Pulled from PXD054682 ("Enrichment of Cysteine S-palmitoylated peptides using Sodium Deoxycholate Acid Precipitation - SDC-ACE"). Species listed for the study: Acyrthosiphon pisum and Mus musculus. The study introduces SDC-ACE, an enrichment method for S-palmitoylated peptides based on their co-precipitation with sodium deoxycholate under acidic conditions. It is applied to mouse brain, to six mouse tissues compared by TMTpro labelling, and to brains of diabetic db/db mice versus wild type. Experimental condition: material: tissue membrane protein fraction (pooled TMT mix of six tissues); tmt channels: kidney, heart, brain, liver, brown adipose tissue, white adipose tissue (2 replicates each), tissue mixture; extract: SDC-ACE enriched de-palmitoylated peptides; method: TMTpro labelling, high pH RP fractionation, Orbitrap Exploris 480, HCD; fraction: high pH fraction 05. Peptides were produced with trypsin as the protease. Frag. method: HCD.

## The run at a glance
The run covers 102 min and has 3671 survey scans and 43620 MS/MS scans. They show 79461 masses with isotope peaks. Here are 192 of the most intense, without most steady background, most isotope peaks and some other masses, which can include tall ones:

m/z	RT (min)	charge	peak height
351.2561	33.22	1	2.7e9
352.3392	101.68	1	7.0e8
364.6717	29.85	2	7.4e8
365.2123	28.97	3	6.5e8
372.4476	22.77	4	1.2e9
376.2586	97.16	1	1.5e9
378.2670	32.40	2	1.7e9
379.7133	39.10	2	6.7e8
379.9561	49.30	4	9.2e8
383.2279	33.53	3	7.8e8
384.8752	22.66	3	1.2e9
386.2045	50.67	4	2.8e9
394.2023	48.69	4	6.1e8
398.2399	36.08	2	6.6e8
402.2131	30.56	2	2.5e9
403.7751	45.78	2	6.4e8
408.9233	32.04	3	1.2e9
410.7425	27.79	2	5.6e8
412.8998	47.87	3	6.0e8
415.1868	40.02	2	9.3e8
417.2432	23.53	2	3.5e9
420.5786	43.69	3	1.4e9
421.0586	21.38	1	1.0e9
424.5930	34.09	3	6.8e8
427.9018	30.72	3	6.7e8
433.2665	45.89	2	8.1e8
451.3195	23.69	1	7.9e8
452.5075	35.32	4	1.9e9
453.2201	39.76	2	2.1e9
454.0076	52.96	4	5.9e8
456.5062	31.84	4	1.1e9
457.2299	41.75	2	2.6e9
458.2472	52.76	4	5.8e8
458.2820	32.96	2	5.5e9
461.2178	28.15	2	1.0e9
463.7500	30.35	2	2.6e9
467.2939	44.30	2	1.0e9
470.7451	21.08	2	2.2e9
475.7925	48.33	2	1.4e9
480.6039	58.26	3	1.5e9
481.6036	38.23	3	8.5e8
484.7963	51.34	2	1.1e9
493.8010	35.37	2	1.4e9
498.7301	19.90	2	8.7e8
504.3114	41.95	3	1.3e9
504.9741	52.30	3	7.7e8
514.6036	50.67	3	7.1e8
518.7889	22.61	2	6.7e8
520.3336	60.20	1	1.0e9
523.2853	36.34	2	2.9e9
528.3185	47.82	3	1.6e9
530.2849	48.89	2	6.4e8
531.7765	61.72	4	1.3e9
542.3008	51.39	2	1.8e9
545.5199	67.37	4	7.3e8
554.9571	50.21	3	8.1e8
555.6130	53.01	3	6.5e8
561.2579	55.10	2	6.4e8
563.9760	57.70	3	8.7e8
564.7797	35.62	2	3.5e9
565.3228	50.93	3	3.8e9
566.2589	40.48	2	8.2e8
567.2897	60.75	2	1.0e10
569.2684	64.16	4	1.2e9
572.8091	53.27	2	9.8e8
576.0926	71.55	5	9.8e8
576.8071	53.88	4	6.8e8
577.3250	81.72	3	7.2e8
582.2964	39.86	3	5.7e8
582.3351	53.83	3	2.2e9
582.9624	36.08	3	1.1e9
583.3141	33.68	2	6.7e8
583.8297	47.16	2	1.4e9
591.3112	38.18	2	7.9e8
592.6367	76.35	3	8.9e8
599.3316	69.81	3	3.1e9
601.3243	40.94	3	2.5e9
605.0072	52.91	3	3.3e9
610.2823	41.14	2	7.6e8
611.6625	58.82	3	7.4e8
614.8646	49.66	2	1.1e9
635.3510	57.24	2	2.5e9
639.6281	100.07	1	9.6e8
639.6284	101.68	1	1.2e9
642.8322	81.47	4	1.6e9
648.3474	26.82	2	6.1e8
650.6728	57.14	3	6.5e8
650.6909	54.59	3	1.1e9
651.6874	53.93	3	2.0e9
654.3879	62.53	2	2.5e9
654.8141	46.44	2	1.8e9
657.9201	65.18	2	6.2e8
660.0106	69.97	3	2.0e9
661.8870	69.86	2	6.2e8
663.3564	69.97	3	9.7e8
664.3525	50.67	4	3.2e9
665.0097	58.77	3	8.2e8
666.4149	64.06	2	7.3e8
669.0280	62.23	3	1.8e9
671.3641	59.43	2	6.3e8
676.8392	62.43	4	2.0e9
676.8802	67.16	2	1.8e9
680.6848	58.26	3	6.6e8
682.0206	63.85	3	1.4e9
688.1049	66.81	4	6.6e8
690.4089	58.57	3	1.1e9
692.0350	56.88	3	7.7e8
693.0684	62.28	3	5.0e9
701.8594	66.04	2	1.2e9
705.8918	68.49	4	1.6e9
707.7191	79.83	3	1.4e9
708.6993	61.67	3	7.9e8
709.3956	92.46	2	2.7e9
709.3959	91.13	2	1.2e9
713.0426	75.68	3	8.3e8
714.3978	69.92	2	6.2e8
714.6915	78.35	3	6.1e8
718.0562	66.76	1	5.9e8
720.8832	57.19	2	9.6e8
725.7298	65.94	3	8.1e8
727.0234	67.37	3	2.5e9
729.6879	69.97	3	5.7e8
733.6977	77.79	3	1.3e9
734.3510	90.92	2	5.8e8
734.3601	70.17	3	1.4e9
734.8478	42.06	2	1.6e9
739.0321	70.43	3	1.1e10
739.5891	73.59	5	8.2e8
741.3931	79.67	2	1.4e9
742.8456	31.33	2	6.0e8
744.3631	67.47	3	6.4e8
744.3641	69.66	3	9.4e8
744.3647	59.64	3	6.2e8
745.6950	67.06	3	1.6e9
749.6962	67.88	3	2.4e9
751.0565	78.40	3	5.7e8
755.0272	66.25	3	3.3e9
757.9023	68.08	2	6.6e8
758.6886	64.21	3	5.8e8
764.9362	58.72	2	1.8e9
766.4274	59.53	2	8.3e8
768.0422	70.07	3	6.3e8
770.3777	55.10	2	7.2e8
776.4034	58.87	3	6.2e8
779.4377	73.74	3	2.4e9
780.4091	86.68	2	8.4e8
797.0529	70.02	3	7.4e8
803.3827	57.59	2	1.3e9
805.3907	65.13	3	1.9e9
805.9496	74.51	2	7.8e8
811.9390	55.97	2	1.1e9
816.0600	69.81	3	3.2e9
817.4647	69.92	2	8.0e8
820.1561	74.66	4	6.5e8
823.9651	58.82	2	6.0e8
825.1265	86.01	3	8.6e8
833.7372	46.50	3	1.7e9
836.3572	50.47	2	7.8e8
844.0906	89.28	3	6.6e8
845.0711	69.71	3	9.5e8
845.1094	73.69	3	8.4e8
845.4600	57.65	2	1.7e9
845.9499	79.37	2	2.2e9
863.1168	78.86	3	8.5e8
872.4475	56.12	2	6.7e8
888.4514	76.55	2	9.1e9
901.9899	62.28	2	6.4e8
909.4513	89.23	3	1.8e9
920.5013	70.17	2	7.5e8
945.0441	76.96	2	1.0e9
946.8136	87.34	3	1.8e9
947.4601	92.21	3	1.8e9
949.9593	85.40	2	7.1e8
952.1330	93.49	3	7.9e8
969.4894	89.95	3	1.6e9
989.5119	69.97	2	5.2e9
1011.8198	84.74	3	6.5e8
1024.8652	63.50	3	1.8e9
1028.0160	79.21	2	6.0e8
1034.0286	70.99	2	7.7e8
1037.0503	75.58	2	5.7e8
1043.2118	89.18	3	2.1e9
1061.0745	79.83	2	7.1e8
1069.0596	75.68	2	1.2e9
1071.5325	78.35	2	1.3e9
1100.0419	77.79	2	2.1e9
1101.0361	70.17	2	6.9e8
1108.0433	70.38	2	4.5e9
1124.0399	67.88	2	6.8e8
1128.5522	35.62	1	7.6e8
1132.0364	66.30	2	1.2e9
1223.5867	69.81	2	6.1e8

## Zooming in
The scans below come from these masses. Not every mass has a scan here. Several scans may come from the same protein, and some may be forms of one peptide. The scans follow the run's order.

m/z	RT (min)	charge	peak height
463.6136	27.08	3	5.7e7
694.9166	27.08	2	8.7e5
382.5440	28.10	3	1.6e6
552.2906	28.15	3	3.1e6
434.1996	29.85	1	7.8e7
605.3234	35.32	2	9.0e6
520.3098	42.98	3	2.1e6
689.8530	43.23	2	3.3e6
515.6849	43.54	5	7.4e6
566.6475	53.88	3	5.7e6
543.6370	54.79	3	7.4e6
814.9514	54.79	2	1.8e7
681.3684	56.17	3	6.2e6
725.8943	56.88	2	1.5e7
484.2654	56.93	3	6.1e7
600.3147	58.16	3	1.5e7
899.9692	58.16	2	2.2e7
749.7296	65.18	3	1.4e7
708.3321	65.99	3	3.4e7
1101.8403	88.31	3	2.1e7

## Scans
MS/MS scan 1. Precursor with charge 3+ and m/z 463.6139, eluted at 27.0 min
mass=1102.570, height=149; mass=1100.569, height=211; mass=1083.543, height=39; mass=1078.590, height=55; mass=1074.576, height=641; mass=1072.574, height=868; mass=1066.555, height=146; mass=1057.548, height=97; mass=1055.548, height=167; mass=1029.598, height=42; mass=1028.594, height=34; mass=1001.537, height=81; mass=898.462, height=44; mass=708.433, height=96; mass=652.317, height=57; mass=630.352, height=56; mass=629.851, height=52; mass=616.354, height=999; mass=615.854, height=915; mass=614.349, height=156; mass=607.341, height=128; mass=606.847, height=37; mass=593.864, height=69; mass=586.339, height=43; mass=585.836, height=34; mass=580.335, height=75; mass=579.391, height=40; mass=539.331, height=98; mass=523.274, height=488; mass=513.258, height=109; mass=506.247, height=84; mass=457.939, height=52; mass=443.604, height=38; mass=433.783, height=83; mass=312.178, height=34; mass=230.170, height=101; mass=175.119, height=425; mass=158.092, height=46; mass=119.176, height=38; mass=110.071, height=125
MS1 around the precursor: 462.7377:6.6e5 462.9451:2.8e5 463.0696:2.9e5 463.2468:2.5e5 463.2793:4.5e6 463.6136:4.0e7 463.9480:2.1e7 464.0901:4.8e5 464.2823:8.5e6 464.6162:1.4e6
Matches:
* (tmtpro)-K(tmtpro)EPGGHR (firm, 98%)
Marked peaks:
mz,ion
175.119,y1
312.178,y2
523.274,y5
652.317,y6
433.783,b2++
539.331,b5++
158.092,y1-NH3
506.247,y5-NH3
457.939,precursor-NH3+++
110.071,H immonium

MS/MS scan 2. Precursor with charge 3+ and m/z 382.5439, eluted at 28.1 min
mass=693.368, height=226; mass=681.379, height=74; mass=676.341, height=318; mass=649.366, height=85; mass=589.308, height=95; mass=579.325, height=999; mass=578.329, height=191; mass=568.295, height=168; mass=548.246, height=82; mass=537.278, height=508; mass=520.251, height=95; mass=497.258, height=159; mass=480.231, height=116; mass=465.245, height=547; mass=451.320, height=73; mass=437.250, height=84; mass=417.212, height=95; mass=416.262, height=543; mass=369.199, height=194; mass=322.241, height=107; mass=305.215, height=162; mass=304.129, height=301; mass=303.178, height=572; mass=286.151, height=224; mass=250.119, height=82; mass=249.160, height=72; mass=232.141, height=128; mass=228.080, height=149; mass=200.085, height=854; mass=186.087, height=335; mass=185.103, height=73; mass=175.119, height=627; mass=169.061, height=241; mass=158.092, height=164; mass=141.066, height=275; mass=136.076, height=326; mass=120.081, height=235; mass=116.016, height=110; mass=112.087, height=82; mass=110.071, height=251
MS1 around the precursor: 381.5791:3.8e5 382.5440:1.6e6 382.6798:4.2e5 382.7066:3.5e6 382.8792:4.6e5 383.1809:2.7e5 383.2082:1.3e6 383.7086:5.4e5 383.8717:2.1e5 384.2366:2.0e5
Matches:
* (tmtpro)-C(cam)LAQHGR (firm, 99%)
Marked peaks:
mz,ion
175.119,y1
232.141,y2
369.199,y3
185.103,y3++
497.258,y4
568.295,y5
681.379,y6
465.245,b1
578.329,b2
649.366,b3
158.092,y1-NH3
480.231,y4-NH3
437.250,a1
110.071,H immonium
112.087,R-NH3 immonium
305.215,cleaved tag

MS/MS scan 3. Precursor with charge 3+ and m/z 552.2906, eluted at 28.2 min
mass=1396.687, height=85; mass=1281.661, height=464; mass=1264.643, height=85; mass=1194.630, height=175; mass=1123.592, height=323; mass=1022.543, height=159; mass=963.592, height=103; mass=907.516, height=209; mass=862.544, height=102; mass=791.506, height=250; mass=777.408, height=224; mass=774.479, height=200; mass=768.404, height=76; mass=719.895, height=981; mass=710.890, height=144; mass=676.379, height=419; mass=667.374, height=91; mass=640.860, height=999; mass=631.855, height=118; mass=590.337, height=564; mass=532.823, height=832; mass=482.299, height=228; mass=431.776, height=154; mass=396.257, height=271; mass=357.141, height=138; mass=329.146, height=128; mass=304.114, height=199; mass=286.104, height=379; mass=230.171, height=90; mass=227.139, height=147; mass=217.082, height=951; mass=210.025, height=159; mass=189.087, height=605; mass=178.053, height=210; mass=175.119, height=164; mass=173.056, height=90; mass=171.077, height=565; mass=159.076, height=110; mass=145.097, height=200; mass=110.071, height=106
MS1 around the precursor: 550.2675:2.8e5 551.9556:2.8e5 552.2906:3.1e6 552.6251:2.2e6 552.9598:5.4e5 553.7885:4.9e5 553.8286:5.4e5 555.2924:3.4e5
Matches:
* TDSATDTTAPK(tmtpro)SR (firm, 99%)
Marked peaks:
mz,ion
175.119,y1
791.506,y4
396.257,y4++
862.544,y5
431.776,y5++
963.592,y6
482.299,y6++
532.823,y7++
590.337,y8++
640.860,y9++
676.379,y10++
719.895,y11++
777.408,y12++
217.082,b2
304.114,b3
774.479,y4-NH3
631.855,y9-H2O++
667.374,y10-H2O++
710.890,y11-H2O++
768.404,y12-H2O++
286.104,b3-H2O
357.141,b4-H2O
189.087,a2
159.076,internal SA

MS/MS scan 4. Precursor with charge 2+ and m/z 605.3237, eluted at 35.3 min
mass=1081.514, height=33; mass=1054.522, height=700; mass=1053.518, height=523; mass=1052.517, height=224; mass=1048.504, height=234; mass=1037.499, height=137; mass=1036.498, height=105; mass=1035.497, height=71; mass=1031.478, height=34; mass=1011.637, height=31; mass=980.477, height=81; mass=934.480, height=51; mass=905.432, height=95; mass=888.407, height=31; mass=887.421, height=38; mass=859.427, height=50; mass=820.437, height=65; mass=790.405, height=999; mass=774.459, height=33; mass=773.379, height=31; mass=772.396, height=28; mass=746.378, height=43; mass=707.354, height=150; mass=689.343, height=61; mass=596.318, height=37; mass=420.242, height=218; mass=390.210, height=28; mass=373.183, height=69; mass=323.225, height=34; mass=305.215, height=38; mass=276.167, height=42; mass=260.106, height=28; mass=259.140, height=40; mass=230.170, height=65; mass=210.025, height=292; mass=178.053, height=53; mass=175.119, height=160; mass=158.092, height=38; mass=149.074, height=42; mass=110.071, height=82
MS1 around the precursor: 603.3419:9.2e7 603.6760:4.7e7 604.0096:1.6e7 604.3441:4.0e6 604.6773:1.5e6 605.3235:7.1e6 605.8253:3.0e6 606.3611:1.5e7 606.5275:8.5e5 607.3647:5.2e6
Matches:
* (tmtpro)-N(deam)GETINTR (firm, 99%)
Marked peaks:
mz,ion
175.119,y1
276.167,y2
390.210,y3
790.405,y7
420.242,b1
707.354,b4
820.437,b5
934.480,b6
158.092,y1-NH3
259.140,y2-NH3
373.183,y3-NH3
772.396,y7-H2O
773.379,y7-NH3
689.343,b4-H2O
596.318,precursor-H2O++
305.215,cleaved tag

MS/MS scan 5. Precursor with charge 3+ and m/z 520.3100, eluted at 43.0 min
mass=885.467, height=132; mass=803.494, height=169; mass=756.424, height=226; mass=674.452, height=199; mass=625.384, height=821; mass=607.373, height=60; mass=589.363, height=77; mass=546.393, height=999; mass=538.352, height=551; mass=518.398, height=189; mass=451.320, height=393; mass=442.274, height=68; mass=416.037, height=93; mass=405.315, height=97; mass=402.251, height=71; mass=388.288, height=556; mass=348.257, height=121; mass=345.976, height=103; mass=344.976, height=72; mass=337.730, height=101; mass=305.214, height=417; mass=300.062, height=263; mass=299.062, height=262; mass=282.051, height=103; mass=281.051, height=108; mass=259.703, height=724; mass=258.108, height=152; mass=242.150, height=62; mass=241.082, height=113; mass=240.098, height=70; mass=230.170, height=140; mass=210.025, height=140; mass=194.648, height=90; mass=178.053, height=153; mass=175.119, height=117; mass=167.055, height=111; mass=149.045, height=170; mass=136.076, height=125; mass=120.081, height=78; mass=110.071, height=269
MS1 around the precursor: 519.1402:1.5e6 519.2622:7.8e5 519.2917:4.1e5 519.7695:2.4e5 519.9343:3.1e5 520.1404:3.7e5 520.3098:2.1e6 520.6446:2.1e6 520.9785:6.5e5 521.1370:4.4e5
Matches:
* K(tmtpro)LQEMSSK(tmtpro) (good, 85%)
* (tmtpro)-KLQEMSSK(tmtpro) (speculative, 5%)
These differ only in where the modification sits.
Marked peaks for the first candidate:
mz,ion
451.320,y1
538.352,y2
625.384,y3
756.424,y4
885.467,y5
546.393,b2
674.452,b3
337.730,b3++
803.494,b4
402.251,b4++
607.373,y3-H2O
405.315,a1
518.398,a2
240.098,internal QE-H2O
242.150,internal LQ
258.108,internal QE
305.214,cleaved tag

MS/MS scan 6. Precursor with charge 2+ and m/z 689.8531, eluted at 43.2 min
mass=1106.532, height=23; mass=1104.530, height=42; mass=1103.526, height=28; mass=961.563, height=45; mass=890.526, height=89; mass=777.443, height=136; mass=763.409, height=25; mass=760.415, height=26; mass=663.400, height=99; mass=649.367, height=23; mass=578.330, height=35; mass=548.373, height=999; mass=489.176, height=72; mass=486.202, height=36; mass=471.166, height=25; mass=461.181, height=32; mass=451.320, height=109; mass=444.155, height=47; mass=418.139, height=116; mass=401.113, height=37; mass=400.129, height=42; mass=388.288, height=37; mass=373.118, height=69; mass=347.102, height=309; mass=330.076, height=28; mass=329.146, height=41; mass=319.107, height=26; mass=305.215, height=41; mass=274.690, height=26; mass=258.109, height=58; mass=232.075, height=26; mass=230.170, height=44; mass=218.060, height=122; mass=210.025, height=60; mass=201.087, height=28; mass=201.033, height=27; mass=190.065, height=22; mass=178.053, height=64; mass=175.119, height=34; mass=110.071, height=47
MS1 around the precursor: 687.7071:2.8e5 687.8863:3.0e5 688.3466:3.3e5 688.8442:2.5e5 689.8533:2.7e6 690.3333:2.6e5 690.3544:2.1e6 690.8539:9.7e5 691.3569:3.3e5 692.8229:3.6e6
Matches:
* C(cam)GEAALNDPK(tmtpro) (firm, 99%)
Marked peaks:
mz,ion
451.320,y1
548.373,y2
663.400,y3
777.443,y4
890.526,y5
961.563,y6
218.060,b2
347.102,b3
418.139,b4
489.176,b5
760.415,y4-NH3
400.129,b4-H2O
471.166,b5-H2O
190.065,a2
319.107,a3
461.181,a5
201.087,internal EA
258.109,internal GEA
329.146,internal GEAA
305.215,cleaved tag

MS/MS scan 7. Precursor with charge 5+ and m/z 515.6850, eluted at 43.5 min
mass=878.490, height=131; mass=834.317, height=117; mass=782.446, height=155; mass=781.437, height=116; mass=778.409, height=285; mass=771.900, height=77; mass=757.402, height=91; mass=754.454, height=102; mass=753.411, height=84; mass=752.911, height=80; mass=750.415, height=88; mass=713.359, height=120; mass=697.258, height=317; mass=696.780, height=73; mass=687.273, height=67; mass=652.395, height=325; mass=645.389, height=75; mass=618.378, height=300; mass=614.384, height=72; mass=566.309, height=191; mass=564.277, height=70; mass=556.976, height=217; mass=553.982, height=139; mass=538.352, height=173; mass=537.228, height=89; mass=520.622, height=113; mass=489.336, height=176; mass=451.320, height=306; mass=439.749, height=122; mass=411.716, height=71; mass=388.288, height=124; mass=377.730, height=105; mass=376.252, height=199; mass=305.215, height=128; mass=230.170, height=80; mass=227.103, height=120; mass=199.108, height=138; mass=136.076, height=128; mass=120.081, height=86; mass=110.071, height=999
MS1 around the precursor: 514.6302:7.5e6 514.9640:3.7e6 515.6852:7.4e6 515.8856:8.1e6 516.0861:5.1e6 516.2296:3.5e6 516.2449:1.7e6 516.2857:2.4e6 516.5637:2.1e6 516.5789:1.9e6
Matches:
* (tmtpro)-ALEC(cam)HPDK(tmtpro)HPENSK(tmtpro) (firm, 99%)
Marked peaks:
mz,ion
451.320,y1
538.352,y2
652.395,y3
781.437,y4
878.490,y5
439.749,y5++
553.982,y9+++
376.252,b1
489.336,b2
618.378,b3
778.409,b4
564.277,b7++
520.622,b8+++
566.309,b9+++
750.415,a4
199.108,internal PE-CO
227.103,internal PE
645.389,internal PDK(tmtpro)
782.446,internal HPDK(tmtpro)
110.071,H immonium
305.215,cleaved tag
Likely also present: (tmtpro)-TC(cam)FHC(cam)MAC(cam)R (3+, m/z 516.23): y4 537.228, y5 697.258, b3 713.359, y6 834.317

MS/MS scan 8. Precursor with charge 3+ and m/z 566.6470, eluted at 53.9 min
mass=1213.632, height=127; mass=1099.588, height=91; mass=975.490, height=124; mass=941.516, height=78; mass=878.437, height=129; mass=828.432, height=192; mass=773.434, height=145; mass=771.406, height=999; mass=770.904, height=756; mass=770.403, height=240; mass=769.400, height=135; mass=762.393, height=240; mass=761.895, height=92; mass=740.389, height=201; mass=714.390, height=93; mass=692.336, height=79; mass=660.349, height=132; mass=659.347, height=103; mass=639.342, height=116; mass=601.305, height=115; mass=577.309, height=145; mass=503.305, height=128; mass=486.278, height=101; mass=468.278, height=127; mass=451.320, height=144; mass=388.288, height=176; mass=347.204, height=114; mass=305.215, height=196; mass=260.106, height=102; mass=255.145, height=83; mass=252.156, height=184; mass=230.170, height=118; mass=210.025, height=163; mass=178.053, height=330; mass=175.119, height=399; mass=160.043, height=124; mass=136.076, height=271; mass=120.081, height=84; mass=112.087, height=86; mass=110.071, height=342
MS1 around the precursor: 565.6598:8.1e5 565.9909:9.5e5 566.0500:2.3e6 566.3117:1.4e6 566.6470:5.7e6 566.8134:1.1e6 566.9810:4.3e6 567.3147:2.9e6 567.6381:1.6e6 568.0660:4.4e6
Matches:
* (tmtpro)-YNGTLNLDRATR (firm, 99%)
Marked peaks:
mz,ion
175.119,y1
347.204,y3
503.305,y4
252.156,y4++
468.278,b1
639.342,b3
740.389,b4
486.278,y4-NH3
601.305,y5-NH3
714.390,y6-NH3
828.432,y7-NH3
941.516,y8-NH3
1099.588,y10-NH3
1213.632,y11-NH3
112.087,R-NH3 immonium
136.076,Y immonium
305.215,cleaved tag

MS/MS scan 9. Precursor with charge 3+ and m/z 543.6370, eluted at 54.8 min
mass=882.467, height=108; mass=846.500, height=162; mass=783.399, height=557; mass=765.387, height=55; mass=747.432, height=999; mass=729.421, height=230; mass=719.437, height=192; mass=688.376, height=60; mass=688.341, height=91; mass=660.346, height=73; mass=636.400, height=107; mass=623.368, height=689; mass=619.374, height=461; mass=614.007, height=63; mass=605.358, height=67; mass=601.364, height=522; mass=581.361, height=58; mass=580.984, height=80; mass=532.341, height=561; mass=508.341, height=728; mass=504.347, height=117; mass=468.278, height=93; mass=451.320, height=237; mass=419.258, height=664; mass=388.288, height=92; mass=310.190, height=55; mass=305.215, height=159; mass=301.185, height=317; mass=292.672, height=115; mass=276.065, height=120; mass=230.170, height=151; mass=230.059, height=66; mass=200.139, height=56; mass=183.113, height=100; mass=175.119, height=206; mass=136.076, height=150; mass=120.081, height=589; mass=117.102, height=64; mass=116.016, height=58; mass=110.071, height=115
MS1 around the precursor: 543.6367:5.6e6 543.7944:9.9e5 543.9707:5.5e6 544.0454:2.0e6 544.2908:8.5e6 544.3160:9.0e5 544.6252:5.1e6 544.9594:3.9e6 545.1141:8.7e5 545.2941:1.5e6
Matches:
* (tmtpro)-NLSQVC(cam)DGK(tmtpro) (firm, 99%)
Marked peaks:
mz,ion
451.320,y1
508.341,y2
623.368,y3
783.399,y4
882.467,y5
419.258,b1
532.341,b2
619.374,b3
747.432,b4
846.500,b5
605.358,y3-H2O
765.387,y4-H2O
601.364,b3-H2O
729.421,b4-H2O
504.347,a2
719.437,a4
276.065,internal C(cam)D
305.215,cleaved tag

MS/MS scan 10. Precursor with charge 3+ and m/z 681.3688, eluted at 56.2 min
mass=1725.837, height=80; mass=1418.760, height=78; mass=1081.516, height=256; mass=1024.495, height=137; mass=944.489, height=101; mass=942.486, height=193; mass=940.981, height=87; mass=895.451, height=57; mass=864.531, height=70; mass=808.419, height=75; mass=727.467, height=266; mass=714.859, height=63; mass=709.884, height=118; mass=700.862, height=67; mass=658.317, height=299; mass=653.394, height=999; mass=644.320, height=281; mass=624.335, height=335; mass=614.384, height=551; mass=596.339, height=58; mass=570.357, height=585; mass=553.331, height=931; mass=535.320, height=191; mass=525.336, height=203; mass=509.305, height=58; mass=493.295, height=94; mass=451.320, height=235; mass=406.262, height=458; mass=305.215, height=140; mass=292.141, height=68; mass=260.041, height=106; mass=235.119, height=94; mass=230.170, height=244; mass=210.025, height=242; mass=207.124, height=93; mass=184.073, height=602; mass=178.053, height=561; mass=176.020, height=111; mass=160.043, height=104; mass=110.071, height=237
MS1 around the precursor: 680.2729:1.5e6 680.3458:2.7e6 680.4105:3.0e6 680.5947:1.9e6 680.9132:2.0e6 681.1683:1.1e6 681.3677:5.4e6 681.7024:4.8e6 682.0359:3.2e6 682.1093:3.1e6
Matches:
* (tmtpro)-STMPSSEGPHIYK(tmtpro) (firm, 98%)
Marked peaks:
mz,ion
451.320,y1
614.384,y2
727.467,y3
864.531,y4
1418.760,y10
709.884,y10++
493.295,b2
624.335,b3
808.419,b5
895.451,b6
1024.495,b7
1081.516,b8
658.317,b10++
714.859,b11++
596.339,a3
292.141,internal GPH
110.071,H immonium
305.215,cleaved tag

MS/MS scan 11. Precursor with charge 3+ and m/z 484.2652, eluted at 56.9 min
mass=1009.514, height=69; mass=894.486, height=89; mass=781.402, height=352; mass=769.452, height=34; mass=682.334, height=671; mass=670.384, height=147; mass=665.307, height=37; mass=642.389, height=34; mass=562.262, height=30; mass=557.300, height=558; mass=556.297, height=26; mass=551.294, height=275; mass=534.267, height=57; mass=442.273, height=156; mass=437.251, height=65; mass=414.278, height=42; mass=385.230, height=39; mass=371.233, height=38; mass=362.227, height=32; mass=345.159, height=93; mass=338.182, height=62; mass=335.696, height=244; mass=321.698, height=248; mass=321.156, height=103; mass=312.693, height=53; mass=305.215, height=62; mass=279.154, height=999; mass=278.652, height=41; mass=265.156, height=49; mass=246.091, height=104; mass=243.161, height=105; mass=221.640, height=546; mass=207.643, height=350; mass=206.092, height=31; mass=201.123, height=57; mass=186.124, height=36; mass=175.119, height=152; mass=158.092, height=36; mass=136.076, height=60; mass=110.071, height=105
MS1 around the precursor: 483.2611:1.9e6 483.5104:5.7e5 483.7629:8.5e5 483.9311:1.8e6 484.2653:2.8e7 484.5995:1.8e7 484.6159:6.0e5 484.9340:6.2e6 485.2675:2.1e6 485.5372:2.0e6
Matches:
* (tmtpro)-HDLVMNVYR (firm, 99%)
Marked peaks:
mz,ion
175.119,y1
338.182,y2
437.251,y3
551.294,y4
682.334,y5
781.402,y6
894.486,y7
1009.514,y8
442.273,b1
221.640,b1++
557.300,b2
279.154,b2++
670.384,b3
335.696,b3++
769.452,b4
385.230,b4++
158.092,y1-NH3
321.156,y2-NH3
534.267,y4-NH3
665.307,y5-NH3
414.278,a1
642.389,a3
246.091,internal MN
345.159,internal VMN
110.071,H immonium
136.076,Y immonium
305.215,cleaved tag

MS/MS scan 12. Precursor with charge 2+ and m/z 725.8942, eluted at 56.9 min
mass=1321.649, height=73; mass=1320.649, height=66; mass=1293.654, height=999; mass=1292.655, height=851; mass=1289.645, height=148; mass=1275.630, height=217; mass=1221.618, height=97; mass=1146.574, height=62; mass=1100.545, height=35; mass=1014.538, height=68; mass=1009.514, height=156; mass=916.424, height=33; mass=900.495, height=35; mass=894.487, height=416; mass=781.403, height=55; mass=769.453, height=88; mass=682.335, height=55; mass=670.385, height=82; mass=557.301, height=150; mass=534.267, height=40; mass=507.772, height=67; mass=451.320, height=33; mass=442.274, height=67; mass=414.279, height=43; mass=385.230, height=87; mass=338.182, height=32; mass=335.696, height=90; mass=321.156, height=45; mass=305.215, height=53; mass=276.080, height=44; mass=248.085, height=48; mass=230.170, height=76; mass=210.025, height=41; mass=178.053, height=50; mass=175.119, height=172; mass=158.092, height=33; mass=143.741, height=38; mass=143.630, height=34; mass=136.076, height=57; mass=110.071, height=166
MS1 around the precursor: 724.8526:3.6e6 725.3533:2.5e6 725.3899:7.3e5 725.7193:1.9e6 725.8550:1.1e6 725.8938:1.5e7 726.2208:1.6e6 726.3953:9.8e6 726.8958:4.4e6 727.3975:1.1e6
The same neutral mass as scan 11, in a different charge state and at about the same time. Shared peaks include scan 11's b4, b4++, y1, y2, y5, y6, y7 and y8.
Matches:
* (tmtpro)-HDLVMNVYR (firm, 99%)
Marked peaks:
mz,ion
175.119,y1
338.182,y2
682.335,y5
781.403,y6
894.487,y7
1009.514,y8
442.274,b1
557.301,b2
670.385,b3
769.453,b4
385.230,b4++
900.495,b5
1014.538,b6
507.772,b6++
158.092,y1-NH3
321.156,y2-NH3
534.267,y4-NH3
414.279,a1
110.071,H immonium
136.076,Y immonium
305.215,cleaved tag

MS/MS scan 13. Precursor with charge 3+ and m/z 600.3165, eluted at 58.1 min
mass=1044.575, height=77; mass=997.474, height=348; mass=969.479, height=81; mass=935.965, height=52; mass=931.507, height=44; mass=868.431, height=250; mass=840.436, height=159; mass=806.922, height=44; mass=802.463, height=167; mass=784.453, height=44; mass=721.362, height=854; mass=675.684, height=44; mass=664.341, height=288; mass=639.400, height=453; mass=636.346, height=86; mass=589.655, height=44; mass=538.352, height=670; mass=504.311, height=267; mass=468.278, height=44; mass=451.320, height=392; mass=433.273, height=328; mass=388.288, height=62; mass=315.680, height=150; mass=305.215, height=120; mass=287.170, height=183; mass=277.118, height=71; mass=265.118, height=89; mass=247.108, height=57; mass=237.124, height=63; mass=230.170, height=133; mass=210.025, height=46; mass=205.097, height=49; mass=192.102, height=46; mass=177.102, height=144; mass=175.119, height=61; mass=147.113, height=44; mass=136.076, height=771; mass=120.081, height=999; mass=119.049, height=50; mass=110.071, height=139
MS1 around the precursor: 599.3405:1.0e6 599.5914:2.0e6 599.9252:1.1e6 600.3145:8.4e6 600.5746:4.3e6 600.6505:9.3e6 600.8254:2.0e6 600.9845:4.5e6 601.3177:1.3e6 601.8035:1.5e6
Matches:
* (tmtpro)-QAC(cam)GFEYTSK(tmtpro) (firm, 99%)
Marked peaks:
mz,ion
451.320,y1
538.352,y2
639.400,y3
802.463,y4
931.507,y5
433.273,b1
504.311,b2
664.341,b3
721.362,b4
868.431,b5
997.474,b6
784.453,y4-H2O
636.346,a3
840.436,a5
969.479,a6
177.102,internal GF-CO
205.097,internal GF
237.124,internal YT-CO
247.108,internal YT-H2O
265.118,internal YT
277.118,internal FE
120.081,F immonium
136.076,Y immonium
305.215,cleaved tag

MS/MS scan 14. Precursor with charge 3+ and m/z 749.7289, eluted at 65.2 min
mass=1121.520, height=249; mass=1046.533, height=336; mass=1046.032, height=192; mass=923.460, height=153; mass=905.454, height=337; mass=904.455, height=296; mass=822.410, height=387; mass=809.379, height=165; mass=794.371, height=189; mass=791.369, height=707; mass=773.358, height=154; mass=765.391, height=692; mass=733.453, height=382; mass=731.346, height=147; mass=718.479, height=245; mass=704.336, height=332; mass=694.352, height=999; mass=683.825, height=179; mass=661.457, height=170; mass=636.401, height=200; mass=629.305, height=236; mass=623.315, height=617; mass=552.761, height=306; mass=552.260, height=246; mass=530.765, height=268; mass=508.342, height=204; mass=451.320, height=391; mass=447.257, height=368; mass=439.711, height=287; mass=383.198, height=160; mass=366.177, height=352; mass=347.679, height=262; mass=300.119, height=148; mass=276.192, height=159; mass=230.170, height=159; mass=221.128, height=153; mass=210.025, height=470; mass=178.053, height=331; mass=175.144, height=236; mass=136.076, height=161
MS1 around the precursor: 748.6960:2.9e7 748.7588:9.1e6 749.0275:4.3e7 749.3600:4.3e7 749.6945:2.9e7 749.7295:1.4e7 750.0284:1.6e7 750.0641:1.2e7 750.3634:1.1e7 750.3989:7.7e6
Matches:
* (tmtpro)-RLGC(cam)EEMEGYGPLK(tmtpro) (good, 90%)
Marked peaks:
mz,ion
451.320,y1
661.457,y3
718.479,y4
683.825,b9++
136.076,Y immonium

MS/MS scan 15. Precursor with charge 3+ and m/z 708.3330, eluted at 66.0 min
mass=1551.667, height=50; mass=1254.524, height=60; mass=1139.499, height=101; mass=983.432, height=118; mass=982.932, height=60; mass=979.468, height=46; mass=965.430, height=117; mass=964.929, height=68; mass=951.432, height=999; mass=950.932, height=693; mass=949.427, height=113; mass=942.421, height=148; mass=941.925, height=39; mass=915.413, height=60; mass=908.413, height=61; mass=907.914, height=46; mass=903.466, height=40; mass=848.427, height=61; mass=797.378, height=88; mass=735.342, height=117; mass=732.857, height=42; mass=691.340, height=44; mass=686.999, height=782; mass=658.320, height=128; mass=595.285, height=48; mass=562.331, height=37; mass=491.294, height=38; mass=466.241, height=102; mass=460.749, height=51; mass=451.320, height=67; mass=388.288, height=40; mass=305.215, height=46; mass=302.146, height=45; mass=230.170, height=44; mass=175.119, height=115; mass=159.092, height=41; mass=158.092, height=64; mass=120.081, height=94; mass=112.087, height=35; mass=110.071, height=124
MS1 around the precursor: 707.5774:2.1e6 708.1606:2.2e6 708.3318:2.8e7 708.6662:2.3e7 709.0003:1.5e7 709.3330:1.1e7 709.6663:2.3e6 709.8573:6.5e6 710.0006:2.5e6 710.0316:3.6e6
Matches:
* (tmtpro)-WASRDC(cam)MLGM(ox)EFSGR (fair, 80%)
* (tmtpro)-WASRDC(cam)M(ox)LGMEFSGR (speculative, 10%)
These differ only in where the modification sits.
Marked peaks for the first candidate:
mz,ion
175.119,y1
466.241,y4
595.285,y5
491.294,b1
562.331,b2
460.749,b5++
691.340,b9++
158.092,y1-NH3
302.146,y3-NH3
735.342,y7-CH4SO
848.427,y8-CH4SO
979.468,y9-CH4SO
1139.499,y10-CH4SO
1254.524,y11-CH4SO
903.466,b5-NH3
686.999,precursor-CH4SO+++
112.087,R-NH3 immonium
120.081,F immonium
159.092,W immonium
305.215,cleaved tag

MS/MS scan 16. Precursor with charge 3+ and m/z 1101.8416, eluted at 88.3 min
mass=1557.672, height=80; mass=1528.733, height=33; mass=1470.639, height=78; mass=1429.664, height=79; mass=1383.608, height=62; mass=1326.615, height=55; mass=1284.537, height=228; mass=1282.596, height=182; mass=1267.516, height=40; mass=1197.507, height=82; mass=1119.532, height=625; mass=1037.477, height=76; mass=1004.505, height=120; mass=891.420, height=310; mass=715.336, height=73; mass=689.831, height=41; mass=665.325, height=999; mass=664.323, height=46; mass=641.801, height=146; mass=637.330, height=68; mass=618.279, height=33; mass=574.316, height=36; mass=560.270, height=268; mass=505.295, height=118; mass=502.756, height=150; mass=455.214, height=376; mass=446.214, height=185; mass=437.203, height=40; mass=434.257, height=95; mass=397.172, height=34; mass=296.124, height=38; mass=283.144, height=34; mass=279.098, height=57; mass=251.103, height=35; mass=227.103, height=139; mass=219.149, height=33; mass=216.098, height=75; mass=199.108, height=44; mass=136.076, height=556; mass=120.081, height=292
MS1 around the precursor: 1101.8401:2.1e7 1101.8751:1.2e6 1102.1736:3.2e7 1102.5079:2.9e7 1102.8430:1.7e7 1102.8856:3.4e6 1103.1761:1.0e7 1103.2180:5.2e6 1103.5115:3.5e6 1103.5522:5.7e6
Matches:
* (tmtpro)-EAC(cam)PELDYFVAFSSVSC(cam)GRGNAGQTNY (firm, 99%)
Marked peaks:
mz,ion
296.124,y2
397.172,y3
1037.477,y10
1197.507,y11
1284.537,y12
1383.608,y13
1470.639,y14
1557.672,y15
434.257,b1
505.295,b2
665.325,b3
891.420,b5
1004.505,b6
1119.532,b7
1282.596,b8
1429.664,b9
1528.733,b10
279.098,y2-NH3
1267.516,y12-NH3
637.330,a3
199.108,internal PE-CO
216.098,internal TN
227.103,internal PE
455.214,internal PELD
618.279,internal PELDY
120.081,F immonium
136.076,Y immonium

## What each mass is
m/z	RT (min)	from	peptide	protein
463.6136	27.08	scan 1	(tmtpro)-K(tmtpro)EPGGHR	Fasn
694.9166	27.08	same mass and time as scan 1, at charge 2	(tmtpro)-K(tmtpro)EPGGHR	Fasn
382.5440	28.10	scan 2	(tmtpro)-C(cam)LAQHGR	Fasn
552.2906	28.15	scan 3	TDSATDTTAPK(tmtpro)SR	Fasn
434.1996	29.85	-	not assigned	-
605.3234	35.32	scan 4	(tmtpro)-N(deam)GETINTR	Cul1
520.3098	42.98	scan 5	K(tmtpro)LQEMSSK(tmtpro) (site uncertain)	Fasn
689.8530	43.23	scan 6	C(cam)GEAALNDPK(tmtpro)	Cul1
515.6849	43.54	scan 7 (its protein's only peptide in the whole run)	(tmtpro)-ALEC(cam)HPDK(tmtpro)HPENSK(tmtpro)	Dnajc12 (rests on one peptide)
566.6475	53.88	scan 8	(tmtpro)-YNGTLNLDRATR	Fasn
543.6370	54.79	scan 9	(tmtpro)-NLSQVC(cam)DGK(tmtpro)	Fasn
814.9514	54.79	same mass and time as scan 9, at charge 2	(tmtpro)-NLSQVC(cam)DGK(tmtpro)	Fasn
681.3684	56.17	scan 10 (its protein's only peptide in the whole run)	(tmtpro)-STMPSSEGPHIYK(tmtpro)	Sgcd (rests on one peptide)
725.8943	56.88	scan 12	(tmtpro)-HDLVMNVYR	Fasn
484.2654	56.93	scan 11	(tmtpro)-HDLVMNVYR	Fasn
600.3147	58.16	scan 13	(tmtpro)-QAC(cam)GFEYTSK(tmtpro)	Cul1
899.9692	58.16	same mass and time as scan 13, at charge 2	(tmtpro)-QAC(cam)GFEYTSK(tmtpro)	Cul1
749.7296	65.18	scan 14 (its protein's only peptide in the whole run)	(tmtpro)-RLGC(cam)EEMEGYGPLK(tmtpro)	Pdpk1 (rests on one peptide)
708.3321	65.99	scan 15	(tmtpro)-WASRDC(cam)MLGM(ox)EFSGR (site uncertain)	Fasn
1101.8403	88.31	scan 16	(tmtpro)-EAC(cam)PELDYFVAFSSVSC(cam)GRGNAGQTNY	Fasn

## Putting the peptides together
- Scans 1, 2, 3, 5, 8, 9, 11, 12, 15 and 16: 9 peptides of Fatty acid synthase (Fasn, P19096). These scans cover residues 1455-1461, 1492-1500, 1585-1599, 1752-1758, 1989-2027, 2180-2200 and 2456-2464 of its 2504 residues.
- Scans 4, 6 and 13: 3 peptides of Cullin-1 (Cul1, Q9WTX6). These scans cover residues 192-199, 355-364 and 494-503 of its 776 residues.